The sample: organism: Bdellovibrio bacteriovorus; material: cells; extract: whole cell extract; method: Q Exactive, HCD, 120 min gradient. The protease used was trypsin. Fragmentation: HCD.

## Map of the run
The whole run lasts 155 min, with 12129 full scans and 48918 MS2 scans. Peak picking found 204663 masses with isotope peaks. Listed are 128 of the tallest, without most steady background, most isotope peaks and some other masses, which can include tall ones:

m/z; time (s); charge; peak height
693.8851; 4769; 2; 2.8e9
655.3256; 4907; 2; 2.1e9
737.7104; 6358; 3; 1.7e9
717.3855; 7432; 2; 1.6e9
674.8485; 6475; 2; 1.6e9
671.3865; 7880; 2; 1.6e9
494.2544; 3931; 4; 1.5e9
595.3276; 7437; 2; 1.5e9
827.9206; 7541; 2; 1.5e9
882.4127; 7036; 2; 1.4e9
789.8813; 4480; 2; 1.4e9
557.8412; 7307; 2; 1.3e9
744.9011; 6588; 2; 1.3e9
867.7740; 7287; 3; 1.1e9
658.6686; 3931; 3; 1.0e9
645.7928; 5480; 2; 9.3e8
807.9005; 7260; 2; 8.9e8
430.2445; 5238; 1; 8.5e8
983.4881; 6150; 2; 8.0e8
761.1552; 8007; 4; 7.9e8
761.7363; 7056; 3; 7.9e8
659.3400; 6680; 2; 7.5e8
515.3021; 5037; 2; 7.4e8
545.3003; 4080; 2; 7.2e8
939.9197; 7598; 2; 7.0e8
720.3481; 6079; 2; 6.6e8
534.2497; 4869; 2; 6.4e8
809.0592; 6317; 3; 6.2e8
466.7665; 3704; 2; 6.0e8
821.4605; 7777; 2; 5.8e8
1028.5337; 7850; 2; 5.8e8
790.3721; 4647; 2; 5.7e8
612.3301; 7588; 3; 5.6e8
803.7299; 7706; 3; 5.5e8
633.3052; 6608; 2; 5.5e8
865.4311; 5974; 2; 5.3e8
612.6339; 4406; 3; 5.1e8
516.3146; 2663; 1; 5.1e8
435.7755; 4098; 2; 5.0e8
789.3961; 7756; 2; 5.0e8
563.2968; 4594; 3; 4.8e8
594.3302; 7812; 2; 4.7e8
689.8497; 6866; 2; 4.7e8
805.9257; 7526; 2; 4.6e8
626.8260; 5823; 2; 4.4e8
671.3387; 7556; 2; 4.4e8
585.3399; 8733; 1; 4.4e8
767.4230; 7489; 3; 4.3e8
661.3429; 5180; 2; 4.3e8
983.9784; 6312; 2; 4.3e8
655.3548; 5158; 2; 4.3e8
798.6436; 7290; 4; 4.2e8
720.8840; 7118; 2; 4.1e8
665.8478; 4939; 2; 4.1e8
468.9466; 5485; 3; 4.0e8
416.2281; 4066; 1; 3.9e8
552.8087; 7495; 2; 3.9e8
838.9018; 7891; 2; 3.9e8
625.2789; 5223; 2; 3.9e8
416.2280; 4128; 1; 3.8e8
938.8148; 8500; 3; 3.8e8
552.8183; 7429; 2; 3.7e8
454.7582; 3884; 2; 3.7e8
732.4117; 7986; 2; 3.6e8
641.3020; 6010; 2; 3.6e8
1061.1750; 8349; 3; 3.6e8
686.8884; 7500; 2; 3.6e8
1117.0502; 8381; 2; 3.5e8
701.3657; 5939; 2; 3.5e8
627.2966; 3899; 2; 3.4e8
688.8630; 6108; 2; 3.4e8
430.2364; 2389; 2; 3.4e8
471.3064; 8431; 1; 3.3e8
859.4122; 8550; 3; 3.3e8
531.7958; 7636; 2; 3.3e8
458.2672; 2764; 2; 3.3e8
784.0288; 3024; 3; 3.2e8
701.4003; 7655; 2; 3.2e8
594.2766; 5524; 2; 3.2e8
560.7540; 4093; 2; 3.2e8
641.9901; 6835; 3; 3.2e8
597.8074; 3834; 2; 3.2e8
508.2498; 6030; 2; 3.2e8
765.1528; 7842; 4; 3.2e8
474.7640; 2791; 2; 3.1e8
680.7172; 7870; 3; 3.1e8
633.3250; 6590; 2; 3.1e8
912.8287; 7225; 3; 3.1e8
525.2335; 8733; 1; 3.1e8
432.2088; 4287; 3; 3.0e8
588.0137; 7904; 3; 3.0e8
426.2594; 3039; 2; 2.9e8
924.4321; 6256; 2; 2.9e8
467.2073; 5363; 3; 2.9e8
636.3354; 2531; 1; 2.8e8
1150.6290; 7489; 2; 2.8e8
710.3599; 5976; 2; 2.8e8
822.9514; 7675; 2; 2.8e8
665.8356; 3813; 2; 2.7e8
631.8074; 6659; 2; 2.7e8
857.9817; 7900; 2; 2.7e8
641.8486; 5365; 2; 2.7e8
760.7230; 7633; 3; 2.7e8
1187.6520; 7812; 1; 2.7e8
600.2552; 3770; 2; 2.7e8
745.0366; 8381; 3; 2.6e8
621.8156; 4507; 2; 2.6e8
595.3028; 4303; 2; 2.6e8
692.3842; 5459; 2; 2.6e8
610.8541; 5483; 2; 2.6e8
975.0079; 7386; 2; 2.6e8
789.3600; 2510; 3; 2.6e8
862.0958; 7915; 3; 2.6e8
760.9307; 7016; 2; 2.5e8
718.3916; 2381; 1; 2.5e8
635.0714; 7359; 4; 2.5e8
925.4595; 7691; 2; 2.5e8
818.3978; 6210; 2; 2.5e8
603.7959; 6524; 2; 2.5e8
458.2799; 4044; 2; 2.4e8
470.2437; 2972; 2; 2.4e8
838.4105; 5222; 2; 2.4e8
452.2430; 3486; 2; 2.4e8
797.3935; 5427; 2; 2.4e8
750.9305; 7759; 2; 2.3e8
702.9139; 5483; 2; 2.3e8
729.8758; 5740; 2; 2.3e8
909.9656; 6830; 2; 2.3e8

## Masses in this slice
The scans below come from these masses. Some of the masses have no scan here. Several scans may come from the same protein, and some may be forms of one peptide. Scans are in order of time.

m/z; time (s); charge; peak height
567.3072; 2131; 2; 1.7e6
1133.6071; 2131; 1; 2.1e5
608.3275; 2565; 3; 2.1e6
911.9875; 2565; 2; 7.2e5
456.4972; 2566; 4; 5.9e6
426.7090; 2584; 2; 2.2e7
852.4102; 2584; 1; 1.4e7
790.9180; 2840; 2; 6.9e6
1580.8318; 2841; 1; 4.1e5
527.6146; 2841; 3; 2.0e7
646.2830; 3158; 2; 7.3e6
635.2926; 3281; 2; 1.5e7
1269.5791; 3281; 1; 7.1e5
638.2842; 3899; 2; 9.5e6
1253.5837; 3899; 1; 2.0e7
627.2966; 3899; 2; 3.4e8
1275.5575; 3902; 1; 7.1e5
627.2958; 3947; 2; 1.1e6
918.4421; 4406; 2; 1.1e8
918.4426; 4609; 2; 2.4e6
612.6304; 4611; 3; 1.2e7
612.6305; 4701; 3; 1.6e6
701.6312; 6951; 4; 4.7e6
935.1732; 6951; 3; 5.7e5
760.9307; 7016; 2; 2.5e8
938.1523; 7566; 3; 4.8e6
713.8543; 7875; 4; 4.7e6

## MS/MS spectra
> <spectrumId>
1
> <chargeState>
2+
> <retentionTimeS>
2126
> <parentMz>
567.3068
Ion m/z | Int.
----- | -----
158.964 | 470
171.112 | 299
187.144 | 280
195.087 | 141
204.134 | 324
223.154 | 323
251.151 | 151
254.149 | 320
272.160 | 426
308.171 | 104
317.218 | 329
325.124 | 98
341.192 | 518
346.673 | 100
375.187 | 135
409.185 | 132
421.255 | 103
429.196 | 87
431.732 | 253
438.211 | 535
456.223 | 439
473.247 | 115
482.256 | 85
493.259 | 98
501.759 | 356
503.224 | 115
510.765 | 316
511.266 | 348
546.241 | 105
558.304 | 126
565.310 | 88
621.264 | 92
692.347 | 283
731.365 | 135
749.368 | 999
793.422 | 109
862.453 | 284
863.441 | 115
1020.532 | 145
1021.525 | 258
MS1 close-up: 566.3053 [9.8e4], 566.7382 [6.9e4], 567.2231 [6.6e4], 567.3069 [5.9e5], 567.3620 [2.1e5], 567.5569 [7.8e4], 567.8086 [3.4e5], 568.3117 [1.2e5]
Candidate sequences: {"IGTIGHVDHGK": "99%"}
Source protein: Elongation factor Tu (tuf, Q6MJ00)
Peak identities:
204.134,y2
341.192,y3
456.223,y4
692.347,y6
346.673,y6 2+
749.368,y7
375.187,y7 2+
862.453,y8
431.732,y8 2+
482.256,y9 2+
1020.532,y10
510.765,y10 2+
171.112,b2
272.160,b3
793.422,b8
438.211,y4-H2O
731.365,y7-H2O
473.247,y9-H2O 2+
501.759,y10-H2O 2+
254.149,b3-H2O
558.304,prec-H2O 2+
195.087,int(GH)
308.171,int(IGH)
409.185,int(GHVD)
511.266,y10 2+ isotope

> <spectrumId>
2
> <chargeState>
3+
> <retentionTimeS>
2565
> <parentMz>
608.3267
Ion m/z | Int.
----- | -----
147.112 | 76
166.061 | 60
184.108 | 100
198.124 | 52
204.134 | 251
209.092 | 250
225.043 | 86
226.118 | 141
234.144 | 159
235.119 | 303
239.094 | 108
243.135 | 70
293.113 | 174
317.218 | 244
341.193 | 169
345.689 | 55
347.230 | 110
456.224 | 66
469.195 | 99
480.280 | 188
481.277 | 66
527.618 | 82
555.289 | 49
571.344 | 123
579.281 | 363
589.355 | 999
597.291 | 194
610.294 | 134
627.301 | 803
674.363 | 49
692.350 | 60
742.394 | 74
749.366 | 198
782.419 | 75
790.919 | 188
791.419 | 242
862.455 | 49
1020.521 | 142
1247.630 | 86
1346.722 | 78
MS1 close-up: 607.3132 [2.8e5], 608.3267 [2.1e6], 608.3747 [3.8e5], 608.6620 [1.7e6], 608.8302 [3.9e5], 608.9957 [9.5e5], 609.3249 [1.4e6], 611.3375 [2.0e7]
Against scan 1, this peptide measures about 689.36 Da heavier. Shared peaks include scan 1's y2, y3, y4, y6, y7, y8 and y10.
Candidate sequences: {"NKPHVNIGTIGHVDHGK": "99%"}
Source protein: Elongation factor Tu (tuf, Q6MJ00)
Peak identities:
147.112,y1
204.134,y2
341.193,y3
456.224,y4
555.289,y5
692.350,y6
749.366,y7
862.455,y8
1020.521,y10
1247.630,y12
1346.722,y13
742.394,y14 2+
790.919,y15 2+
527.618,y15 3+
345.689,b6 2+
226.118,b2-NH3
791.419,y15 2+ isotope

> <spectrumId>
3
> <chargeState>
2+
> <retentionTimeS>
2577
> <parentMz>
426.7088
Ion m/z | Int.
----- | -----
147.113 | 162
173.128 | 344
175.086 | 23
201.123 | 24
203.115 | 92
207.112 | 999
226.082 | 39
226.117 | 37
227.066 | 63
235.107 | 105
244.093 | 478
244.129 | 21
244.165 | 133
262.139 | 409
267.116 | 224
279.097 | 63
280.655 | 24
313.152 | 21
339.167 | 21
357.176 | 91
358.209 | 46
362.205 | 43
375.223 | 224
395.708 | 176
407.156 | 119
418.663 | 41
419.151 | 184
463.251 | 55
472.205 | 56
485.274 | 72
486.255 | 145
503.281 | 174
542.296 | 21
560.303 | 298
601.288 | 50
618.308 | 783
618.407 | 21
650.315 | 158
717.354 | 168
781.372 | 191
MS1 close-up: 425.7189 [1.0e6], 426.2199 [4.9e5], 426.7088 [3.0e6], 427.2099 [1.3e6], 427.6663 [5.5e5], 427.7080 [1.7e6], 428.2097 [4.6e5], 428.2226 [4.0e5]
Candidate sequences: {"AYDQIDK": "99%"}
Source protein: Elongation factor Tu (tuf, Q6MJ00)
Peak identities:
147.113,y1
262.139,y2
375.223,y3
503.281,y4
618.308,y5
781.372,y6
235.107,b2
244.129,y2-H2O
485.274,y4-H2O
486.255,y4-NH3
207.112,a2
244.093,int(DQ)
279.097,int(YD)
357.176,int(DQI)
407.156,int(YDQ)
472.205,int(DQID)

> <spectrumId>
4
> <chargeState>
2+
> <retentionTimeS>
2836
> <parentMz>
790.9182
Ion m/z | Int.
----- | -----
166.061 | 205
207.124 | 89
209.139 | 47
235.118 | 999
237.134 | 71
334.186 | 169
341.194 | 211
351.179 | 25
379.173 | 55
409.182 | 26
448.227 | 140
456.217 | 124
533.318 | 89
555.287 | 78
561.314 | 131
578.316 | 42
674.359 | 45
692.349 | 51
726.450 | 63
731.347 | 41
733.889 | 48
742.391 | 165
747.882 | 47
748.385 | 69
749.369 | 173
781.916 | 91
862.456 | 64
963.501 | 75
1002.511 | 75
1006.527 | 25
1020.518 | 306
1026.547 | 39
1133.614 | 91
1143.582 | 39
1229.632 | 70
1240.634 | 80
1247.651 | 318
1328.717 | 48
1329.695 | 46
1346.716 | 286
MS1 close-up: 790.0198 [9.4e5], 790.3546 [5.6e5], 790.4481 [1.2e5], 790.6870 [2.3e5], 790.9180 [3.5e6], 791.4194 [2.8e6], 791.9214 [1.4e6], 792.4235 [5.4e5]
Compared with scan 2, this peptide measures about 242.14 Da lighter. Recurring here: that scan's y5, y6, y7, y8, y10, y12, y13 and y14 2+.
Candidate sequences: {"PHVNIGTIGHVDHGK": "99%"}
Source protein: Elongation factor Tu (tuf, Q6MJ00)
Peak identities:
341.194,y3
456.217,y4
555.287,y5
692.349,y6
749.369,y7
862.456,y8
963.501,y9
1020.518,y10
1133.614,y11
1247.651,y12
1346.716,y13
742.391,y14 2+
235.118,b2
334.186,b3
448.227,b4
561.314,b5
1026.547,b10
1240.634,b12
731.347,y7-H2O
1002.511,y10-H2O
1229.632,y12-H2O
1328.717,y13-H2O
1329.695,y13-NH3
733.889,y14-NH3 2+
207.124,a2
533.318,a5
781.916,prec-H2O 2+
209.139,int(HV-CO)
237.134,int(HV)
351.179,int(HVN)
409.182,int(GHVD)

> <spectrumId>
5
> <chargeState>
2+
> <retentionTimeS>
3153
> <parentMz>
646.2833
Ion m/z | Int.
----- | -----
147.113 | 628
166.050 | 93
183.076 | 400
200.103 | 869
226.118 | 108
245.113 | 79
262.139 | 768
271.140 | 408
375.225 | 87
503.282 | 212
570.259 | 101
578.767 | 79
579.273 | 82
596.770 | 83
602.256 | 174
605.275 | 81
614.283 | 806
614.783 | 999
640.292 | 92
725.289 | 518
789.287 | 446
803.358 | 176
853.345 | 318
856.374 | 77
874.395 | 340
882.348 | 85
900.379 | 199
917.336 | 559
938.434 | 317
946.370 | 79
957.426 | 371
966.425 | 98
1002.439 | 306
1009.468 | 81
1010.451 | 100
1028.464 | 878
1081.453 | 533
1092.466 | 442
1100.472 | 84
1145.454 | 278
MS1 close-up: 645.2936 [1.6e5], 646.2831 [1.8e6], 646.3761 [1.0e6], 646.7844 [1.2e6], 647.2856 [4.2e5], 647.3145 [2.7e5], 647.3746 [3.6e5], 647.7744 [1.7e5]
Compared with scan 3, the neutral mass is about 439.15 Da heavier. Shared peaks include scan 3's y1, y2, y3 and y4.
Candidate sequences: {"AQAM(ox)AYDQIDK with a sodium ion in place of a proton (+21.982 Da); the site is not settled": "90%"}
Source protein: Elongation factor Tu (tuf, Q6MJ00)
Peak identities:
147.113,y1
262.139,y2
375.225,y3
503.282,y4
640.292,y5
803.358,y6
874.395,y7
1092.466,y9
200.103,b2
271.140,b3
789.287,b7
917.336,b8
1145.454,b10
245.113,y2-NH3
856.374,y7-H2O
957.426,y8-CH4SO
1028.464,y9-CH4SO
602.256,y10-NH3 2+
183.076,b2-NH3
725.289,b7-CH4SO
853.345,b8-CH4SO
966.425,b9-CH4SO
1081.453,b10-CH4SO
614.283,prec-CH4SO 2+
614.783,prec-CH4SO 2+ isotope

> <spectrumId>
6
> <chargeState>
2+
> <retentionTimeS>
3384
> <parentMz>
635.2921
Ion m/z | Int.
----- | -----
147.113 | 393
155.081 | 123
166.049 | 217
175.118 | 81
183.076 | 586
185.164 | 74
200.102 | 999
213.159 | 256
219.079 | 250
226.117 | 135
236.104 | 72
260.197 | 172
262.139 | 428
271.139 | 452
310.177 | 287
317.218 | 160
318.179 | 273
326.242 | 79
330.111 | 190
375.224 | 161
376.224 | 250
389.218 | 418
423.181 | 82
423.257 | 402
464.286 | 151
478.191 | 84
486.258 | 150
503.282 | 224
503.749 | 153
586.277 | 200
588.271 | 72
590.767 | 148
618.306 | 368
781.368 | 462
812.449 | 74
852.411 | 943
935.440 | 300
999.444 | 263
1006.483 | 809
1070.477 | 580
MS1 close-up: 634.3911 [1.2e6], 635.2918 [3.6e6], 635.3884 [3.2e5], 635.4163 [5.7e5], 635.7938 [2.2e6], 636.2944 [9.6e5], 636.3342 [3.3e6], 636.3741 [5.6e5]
Compared with scan 5, this peptide measures about 21.98 Da lighter. Recurring here: scan 5's b2, b3, y1, y2, y3 and y4. Shifted by that mass: that scan's y5 to 618.306, y6 to 781.368, y7 to 852.411, y9 to 1070.477.
Candidate sequences: {"AQAM(ox)AYDQIDK": "98%"}
Source protein: Elongation factor Tu (tuf, Q6MJ00)
Peak identities:
147.113,y1
262.139,y2
375.224,y3
503.282,y4
618.306,y5
781.368,y6
852.411,y7
999.444,y8
1070.477,y9
200.102,b2
271.139,b3
486.258,y4-NH3
935.440,y8-CH4SO
1006.483,y9-CH4SO
590.767,y10-H2O 2+
183.076,b2-NH3
219.079,int(AM(ox))
478.191,int(AYDQ)

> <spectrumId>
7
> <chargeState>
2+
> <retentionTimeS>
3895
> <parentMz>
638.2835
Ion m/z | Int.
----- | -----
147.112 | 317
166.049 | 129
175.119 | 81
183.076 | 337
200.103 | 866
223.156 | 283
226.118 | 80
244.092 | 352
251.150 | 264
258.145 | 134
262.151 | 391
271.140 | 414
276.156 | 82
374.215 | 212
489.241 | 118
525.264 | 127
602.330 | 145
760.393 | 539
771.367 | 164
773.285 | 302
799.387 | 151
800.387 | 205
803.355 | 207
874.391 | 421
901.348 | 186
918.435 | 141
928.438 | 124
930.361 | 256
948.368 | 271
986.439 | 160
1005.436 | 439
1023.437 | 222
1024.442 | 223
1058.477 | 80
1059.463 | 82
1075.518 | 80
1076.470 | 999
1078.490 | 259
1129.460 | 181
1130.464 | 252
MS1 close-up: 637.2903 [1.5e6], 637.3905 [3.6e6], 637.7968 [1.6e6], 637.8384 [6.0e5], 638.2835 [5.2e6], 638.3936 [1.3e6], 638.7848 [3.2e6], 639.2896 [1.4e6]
Against scan 5, this peptide measures about 16.00 Da lighter. The peaks in common include that scan's b2, b3, y1, y6 and y7. Moved by the same mass: that scan's b7 to 773.285, b8 to 901.348, b10 to 1129.460, y9 to 1076.470.
Candidate sequences: {"AQAMAYDQIDK and a sodium ion in place of a proton (+21.982 Da), position not fixed by the fragments": "90%"}
Source protein: Elongation factor Tu (tuf, Q6MJ00)
Peak identities:
147.112,y1
803.355,y6
874.391,y7
1005.436,y8
1076.470,y9
200.103,b2
271.140,b3
773.285,b7
901.348,b8
1129.460,b10
183.076,b2-NH3
1130.464,b10 isotope

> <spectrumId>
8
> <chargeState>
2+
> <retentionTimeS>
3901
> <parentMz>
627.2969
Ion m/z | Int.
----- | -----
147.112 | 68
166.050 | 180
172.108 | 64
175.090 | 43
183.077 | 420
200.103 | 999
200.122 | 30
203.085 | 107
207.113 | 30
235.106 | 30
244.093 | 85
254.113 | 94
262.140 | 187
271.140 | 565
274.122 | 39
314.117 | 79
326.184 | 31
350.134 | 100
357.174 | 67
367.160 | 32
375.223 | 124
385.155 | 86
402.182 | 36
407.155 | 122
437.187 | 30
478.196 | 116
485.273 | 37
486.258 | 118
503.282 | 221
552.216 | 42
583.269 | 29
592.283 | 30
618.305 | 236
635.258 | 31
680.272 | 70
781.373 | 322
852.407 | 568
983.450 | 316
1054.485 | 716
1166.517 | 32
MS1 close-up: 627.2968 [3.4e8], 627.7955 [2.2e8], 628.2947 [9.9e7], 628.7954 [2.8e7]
Relative to scan 6, this peptide measures about 15.99 Da lighter. The peaks in common include scan 6's b3, y1, y2, y3, y4, y5, y6 and y7. Moved by the same mass: scan 6's y8 to 983.450, y9 to 1054.485.
Candidate sequences: {"AQAMAYDQIDK": "99%"}
Source protein: Elongation factor Tu (tuf, Q6MJ00)
Peak identities:
147.112,y1
262.140,y2
375.223,y3
503.282,y4
618.305,y5
781.373,y6
852.407,y7
983.450,y8
1054.485,y9
200.103,b2
271.140,b3
402.182,b4
485.273,y4-H2O
486.258,y4-NH3
183.077,b2-NH3
254.113,b3-NH3
385.155,b4-NH3
172.108,a2
175.090,int(AM-CO)
203.085,int(AM)
207.113,int(AY-CO)
235.106,int(AY)
244.093,int(DQ)
274.122,int(AMA)
350.134,int(AYD)
357.174,int(DQI)
407.155,int(YDQ)
437.187,int(AMAY)
478.196,int(AYDQ)

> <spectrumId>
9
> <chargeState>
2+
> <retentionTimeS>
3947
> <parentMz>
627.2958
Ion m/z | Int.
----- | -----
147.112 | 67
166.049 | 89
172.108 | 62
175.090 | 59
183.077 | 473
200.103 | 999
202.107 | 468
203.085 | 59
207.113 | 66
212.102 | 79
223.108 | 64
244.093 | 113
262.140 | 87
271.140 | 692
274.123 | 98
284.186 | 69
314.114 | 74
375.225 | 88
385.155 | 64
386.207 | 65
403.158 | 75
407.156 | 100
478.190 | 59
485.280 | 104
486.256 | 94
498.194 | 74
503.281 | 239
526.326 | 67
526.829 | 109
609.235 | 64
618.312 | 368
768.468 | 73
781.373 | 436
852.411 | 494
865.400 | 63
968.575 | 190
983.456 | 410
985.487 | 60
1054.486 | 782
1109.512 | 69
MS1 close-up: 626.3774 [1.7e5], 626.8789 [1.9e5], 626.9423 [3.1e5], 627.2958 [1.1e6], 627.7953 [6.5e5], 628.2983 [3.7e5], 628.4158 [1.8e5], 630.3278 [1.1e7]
The same precursor as scan 8. Shared peaks include that scan's y2, y3, y4, y5, y6, y7, y8 and y9.
Candidate sequences: {"AQAMAYDQIDK": "99%"}
Source protein: Elongation factor Tu (tuf, Q6MJ00)
Peak identities:
147.112,y1
262.140,y2
375.225,y3
503.281,y4
618.312,y5
781.373,y6
852.411,y7
983.456,y8
1054.486,y9
200.103,b2
271.140,b3
486.256,y4-NH3
183.077,b2-NH3
385.155,b4-NH3
172.108,a2
175.090,int(AM-CO)
203.085,int(AM)
244.093,int(DQ)
274.123,int(AMA)
407.156,int(YDQ)
478.190,int(AYDQ)

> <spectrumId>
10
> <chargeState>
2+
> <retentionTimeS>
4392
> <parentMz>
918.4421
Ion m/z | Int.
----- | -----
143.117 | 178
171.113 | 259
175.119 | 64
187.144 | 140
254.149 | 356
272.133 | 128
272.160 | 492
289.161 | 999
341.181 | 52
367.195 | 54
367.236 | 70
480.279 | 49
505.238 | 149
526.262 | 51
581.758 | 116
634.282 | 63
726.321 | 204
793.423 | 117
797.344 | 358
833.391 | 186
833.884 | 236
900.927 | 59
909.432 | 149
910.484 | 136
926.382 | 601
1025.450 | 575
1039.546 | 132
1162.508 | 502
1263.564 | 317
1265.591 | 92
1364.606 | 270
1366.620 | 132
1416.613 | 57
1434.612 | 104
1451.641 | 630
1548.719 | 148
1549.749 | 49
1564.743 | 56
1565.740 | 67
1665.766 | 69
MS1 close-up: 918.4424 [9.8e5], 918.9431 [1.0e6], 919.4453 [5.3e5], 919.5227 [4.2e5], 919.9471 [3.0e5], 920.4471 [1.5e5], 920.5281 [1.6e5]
Candidate sequences: {"GITISTTHVEYETDNR": "99%"}
Source protein: Elongation factor Tu (tuf, Q6MJ00)
Peak identities:
175.119,y1
289.161,y2
505.238,y4
634.282,y5
797.344,y6
926.382,y7
1025.450,y8
1162.508,y9
581.758,y9 2+
1263.564,y10
1364.606,y11
1451.641,y12
726.321,y12 2+
1665.766,y14
833.391,y14 2+
171.113,b2
272.160,b3
1039.546,b10
272.133,y2-NH3
1434.612,y12-NH3
254.149,b3-H2O
367.236,b4-H2O
793.423,b8-H2O
143.117,a2
909.432,prec-H2O 2+

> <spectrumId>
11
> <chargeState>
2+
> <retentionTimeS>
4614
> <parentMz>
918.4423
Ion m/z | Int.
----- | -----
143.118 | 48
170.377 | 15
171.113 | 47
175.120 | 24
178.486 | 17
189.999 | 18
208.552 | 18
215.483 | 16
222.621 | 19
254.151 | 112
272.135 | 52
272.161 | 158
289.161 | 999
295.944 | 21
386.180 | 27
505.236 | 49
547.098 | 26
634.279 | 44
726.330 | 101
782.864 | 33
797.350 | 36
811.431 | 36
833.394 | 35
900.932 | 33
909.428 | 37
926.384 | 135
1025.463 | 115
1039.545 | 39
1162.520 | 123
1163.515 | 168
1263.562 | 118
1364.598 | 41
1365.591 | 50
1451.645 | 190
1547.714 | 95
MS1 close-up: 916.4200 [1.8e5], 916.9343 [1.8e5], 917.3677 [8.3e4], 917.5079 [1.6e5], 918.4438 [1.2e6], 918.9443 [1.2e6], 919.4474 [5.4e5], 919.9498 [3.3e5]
Same precursor as scan 10, but 4 min later. Recurring here: that scan's y7, y8, y9, y10, y11, y12, y12 2+ and y14 2+.
Candidate sequences: {"GITISTTHVEYETDNR": "99%"}
Source protein: Elongation factor Tu (tuf, Q6MJ00)
Peak identities:
175.120,y1
289.161,y2
505.236,y4
634.279,y5
797.350,y6
926.384,y7
1025.463,y8
1162.520,y9
1263.562,y10
1364.598,y11
1451.645,y12
726.330,y12 2+
782.864,y13 2+
833.394,y14 2+
171.113,b2
272.161,b3
811.431,b8
1039.545,b10
1547.714,b14
272.135,y2-NH3
386.180,y3-H2O
254.151,b3-H2O
143.118,a2
909.428,prec-H2O 2+
1163.515,y9 isotope
1365.591,y11 isotope

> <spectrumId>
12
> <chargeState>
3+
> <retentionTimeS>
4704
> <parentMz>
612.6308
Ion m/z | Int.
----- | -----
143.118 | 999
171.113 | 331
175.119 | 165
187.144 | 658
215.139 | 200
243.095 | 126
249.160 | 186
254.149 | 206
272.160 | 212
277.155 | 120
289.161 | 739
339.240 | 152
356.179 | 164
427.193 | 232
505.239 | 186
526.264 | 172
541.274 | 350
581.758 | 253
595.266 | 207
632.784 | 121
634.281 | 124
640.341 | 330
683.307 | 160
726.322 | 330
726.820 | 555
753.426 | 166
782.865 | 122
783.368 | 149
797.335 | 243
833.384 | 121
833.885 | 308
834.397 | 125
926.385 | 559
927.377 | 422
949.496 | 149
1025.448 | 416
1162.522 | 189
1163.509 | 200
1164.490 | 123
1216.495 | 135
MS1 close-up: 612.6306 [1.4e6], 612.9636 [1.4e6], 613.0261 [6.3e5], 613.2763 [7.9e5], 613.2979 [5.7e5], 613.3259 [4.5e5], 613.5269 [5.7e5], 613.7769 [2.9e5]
The same neutral mass as scan 11, in a different charge state. Shared peaks include that scan's y5, y6, y7, y8, y9, y12 2+, y13 2+ and y14 2+.
Candidate sequences: {"GITISTTHVEYETDNR": "99%"}
Source protein: Elongation factor Tu (tuf, Q6MJ00)
Peak identities:
175.119,y1
289.161,y2
505.239,y4
634.281,y5
797.335,y6
926.385,y7
1025.448,y8
1162.522,y9
581.758,y9 2+
726.322,y12 2+
782.865,y13 2+
833.384,y14 2+
171.113,b2
272.160,b3
254.149,b3-H2O
143.118,a2
187.144,int(IT-CO)
215.139,int(IT)
427.193,int(STTH)
726.820,y12 2+ isotope
783.368,y13 2+ isotope

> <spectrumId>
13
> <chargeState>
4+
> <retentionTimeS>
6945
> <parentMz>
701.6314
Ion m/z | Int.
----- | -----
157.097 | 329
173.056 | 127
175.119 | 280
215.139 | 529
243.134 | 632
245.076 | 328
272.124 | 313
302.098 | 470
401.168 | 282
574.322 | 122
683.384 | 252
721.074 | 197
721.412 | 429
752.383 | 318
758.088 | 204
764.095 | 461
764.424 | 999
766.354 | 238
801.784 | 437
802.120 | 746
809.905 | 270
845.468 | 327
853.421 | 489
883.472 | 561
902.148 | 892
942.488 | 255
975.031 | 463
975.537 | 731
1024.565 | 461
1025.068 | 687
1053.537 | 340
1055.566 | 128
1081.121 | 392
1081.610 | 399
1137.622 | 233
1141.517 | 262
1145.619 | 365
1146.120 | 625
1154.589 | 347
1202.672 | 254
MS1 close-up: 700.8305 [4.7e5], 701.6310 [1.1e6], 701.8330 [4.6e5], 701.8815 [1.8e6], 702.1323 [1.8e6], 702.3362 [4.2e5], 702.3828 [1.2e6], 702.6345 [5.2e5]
Candidate sequences: {"VGDEIEIIGIRPTQKTTVTGIEMFR": "99%"}
Source protein: a variant or close relative of Elongation factor Tu (tuf, Q6MJ00)
Peak identities:
175.119,y1
752.383,y6
853.421,y7
1053.537,y9
1154.589,y10
1024.565,y18 2+
683.384,y18 3+
1081.121,y19 2+
721.074,y19 3+
1145.619,y20 2+
764.095,y20 3+
801.784,y21 3+
902.148,y24 3+
157.097,b2
272.124,b3
401.168,b4
302.098,int(GDE)
721.412,y19 3+ isotope
764.424,y20 3+ isotope
802.120,y21 3+ isotope
1025.068,y18 2+ isotope
1146.120,y20 2+ isotope

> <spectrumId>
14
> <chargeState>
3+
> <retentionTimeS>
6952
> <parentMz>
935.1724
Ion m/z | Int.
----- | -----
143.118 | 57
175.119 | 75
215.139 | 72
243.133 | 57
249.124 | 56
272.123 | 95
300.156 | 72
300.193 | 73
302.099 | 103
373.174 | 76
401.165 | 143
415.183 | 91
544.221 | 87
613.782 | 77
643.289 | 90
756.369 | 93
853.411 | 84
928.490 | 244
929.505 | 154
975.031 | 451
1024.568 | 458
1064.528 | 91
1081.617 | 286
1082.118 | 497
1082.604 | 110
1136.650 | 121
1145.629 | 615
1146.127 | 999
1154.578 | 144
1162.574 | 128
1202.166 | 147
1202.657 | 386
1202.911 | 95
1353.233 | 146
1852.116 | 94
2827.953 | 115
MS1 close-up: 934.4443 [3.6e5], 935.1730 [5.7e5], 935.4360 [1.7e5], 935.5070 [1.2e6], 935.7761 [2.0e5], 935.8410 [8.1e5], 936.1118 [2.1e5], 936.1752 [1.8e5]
The same neutral mass as scan 13, in a different charge state and at about the same time. The peaks in common include that scan's b3, b4, y1, y7, y10, y18 2+ and y20 2+.
Candidate sequences: {"VGDEIEIIGIRPTQKTTVTGIEMFR": "90%"}
Source protein: a variant or close relative of Elongation factor Tu (tuf, Q6MJ00)
Peak identities:
175.119,y1
853.411,y7
1154.578,y10
1024.568,y18 2+
1145.629,y20 2+
1202.166,y21 2+
272.123,b3
401.165,b4
643.289,b6
756.369,b7
929.505,prec-NH3 3+
300.156,int(GIE)
302.099,int(GDE)
415.183,int(GDEI)
1146.127,y20 2+ isotope
1202.657,y21 2+ isotope

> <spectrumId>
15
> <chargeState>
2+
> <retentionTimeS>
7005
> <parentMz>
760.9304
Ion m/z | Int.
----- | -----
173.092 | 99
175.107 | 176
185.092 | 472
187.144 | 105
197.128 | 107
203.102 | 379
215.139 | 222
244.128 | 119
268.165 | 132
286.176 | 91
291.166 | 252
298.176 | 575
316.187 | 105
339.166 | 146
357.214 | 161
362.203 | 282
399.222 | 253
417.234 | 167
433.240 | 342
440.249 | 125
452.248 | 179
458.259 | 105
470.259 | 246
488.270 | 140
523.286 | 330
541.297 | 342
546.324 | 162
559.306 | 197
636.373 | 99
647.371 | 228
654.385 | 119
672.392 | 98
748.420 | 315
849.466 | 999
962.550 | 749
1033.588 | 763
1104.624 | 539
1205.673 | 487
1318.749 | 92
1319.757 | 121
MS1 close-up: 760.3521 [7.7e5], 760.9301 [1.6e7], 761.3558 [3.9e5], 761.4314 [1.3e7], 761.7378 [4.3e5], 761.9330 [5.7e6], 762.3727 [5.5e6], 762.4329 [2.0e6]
Candidate sequences: {"TTLTAAITTTLAASGK": "99%"}
Source protein: Elongation factor Tu (tuf, Q6MJ00)
Peak identities:
291.166,y3
362.203,y4
433.240,y5
546.324,y6
647.371,y7
748.420,y8
849.466,y9
962.550,y10
1033.588,y11
1104.624,y12
1205.673,y13
1318.749,y14
203.102,b2
316.187,b3
417.234,b4
488.270,b5
559.306,b6
672.392,b7
185.092,b2-H2O
298.176,b3-H2O
399.222,b4-H2O
470.259,b5-H2O
541.297,b6-H2O
654.385,b7-H2O
175.107,a2
173.092,int(TA)
187.144,int(TL-CO)
197.128,int(TL-H2O)
215.139,int(TL)
244.128,int(TAA)
268.165,int(LTA-H2O)
286.176,int(LTA)
357.214,int(LTAA)
1319.757,y14 isotope

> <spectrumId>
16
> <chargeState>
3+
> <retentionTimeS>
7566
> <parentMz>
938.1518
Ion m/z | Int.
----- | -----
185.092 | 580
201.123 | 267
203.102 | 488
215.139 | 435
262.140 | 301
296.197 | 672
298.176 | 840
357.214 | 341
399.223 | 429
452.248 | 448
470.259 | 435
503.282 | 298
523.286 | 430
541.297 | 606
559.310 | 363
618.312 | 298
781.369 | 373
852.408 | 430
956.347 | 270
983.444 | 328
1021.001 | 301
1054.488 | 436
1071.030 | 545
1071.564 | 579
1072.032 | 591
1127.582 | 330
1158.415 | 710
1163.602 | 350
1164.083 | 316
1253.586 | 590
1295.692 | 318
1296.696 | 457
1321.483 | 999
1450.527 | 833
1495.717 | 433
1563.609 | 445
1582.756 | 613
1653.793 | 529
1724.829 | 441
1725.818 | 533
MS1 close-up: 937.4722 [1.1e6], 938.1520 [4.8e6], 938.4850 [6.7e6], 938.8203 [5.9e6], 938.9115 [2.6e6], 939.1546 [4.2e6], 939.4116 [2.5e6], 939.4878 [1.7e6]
Against scan 15, this peptide measures about 1291.59 Da heavier. Recurring here: that scan's b2 and b6. Shifted by that mass: scan 15's y3 to 1582.756 (y14 here), y4 to 1653.793 (y15 here), y5 to 1724.829 (y16 here).
Candidate sequences: {"TTLTAAITTTLAASGK(cam)AQAMAYDQIDK": "70%"}
Source protein: Elongation factor Tu (tuf, Q6MJ00), if the peptide is right
Peak identities:
262.140,y2
503.282,y4
618.312,y5
781.369,y6
852.408,y7
983.444,y8
1054.488,y9
1253.586,y11
1495.717,y13
1582.756,y14
1653.793,y15
1724.829,y16
1071.030,y20 2+
1127.582,y21 2+
203.102,b2
559.310,b6
357.214,y3-H2O
185.092,b2-H2O
298.176,b3-H2O
399.223,b4-H2O
470.259,b5-H2O
541.297,b6-H2O
215.139,int(TL)
1725.818,y16 isotope

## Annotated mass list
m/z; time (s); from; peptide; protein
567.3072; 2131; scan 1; IGTIGHVDHGK; tuf
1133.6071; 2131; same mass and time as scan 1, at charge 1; IGTIGHVDHGK; tuf
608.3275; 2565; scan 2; NKPHVNIGTIGHVDHGK; tuf
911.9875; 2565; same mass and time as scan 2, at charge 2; NKPHVNIGTIGHVDHGK; tuf
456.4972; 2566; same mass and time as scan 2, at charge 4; NKPHVNIGTIGHVDHGK; tuf
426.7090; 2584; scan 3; AYDQIDK; tuf
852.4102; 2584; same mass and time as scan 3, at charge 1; AYDQIDK; tuf
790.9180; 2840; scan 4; PHVNIGTIGHVDHGK; tuf
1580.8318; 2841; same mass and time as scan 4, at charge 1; PHVNIGTIGHVDHGK; tuf
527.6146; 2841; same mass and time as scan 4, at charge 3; PHVNIGTIGHVDHGK; tuf
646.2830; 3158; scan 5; AQAM(ox)AYDQIDK plus a sodium ion in place of a proton (+21.982 Da), site not determined; tuf
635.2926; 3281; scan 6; AQAM(ox)AYDQIDK; tuf
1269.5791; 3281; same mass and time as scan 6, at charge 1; AQAM(ox)AYDQIDK; tuf
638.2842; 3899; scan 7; AQAMAYDQIDK plus a sodium ion in place of a proton (+21.982 Da), site not determined; tuf
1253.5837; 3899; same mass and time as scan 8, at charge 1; AQAMAYDQIDK; tuf
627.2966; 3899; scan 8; AQAMAYDQIDK; tuf
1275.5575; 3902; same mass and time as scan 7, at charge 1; AQAMAYDQIDK + a sodium ion in place of a proton (+21.982 Da) (site open); tuf
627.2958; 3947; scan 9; AQAMAYDQIDK; tuf
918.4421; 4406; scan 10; GITISTTHVEYETDNR; tuf
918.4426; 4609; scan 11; GITISTTHVEYETDNR; tuf
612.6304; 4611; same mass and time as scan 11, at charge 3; GITISTTHVEYETDNR; tuf
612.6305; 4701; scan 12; GITISTTHVEYETDNR; tuf
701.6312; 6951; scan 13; VGDEIEIIGIRPTQKTTVTGIEMFR; a variant or close relative of tuf
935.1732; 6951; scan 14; VGDEIEIIGIRPTQKTTVTGIEMFR; a variant or close relative of tuf
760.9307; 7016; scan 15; TTLTAAITTTLAASGK; tuf
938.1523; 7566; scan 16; TTLTAAITTTLAASGK(cam)AQAMAYDQIDK (uncertain); tuf, if the peptide is right
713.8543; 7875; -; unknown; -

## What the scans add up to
- Scans 1, 2, 3, 4, 5, 6, 7, 8, 9, 10, 11, 12, 13, 14 and 15: 8 peptides of Elongation factor Tu (tuf, Q6MJ00) or of its close relatives. Scan 16 may belong here too.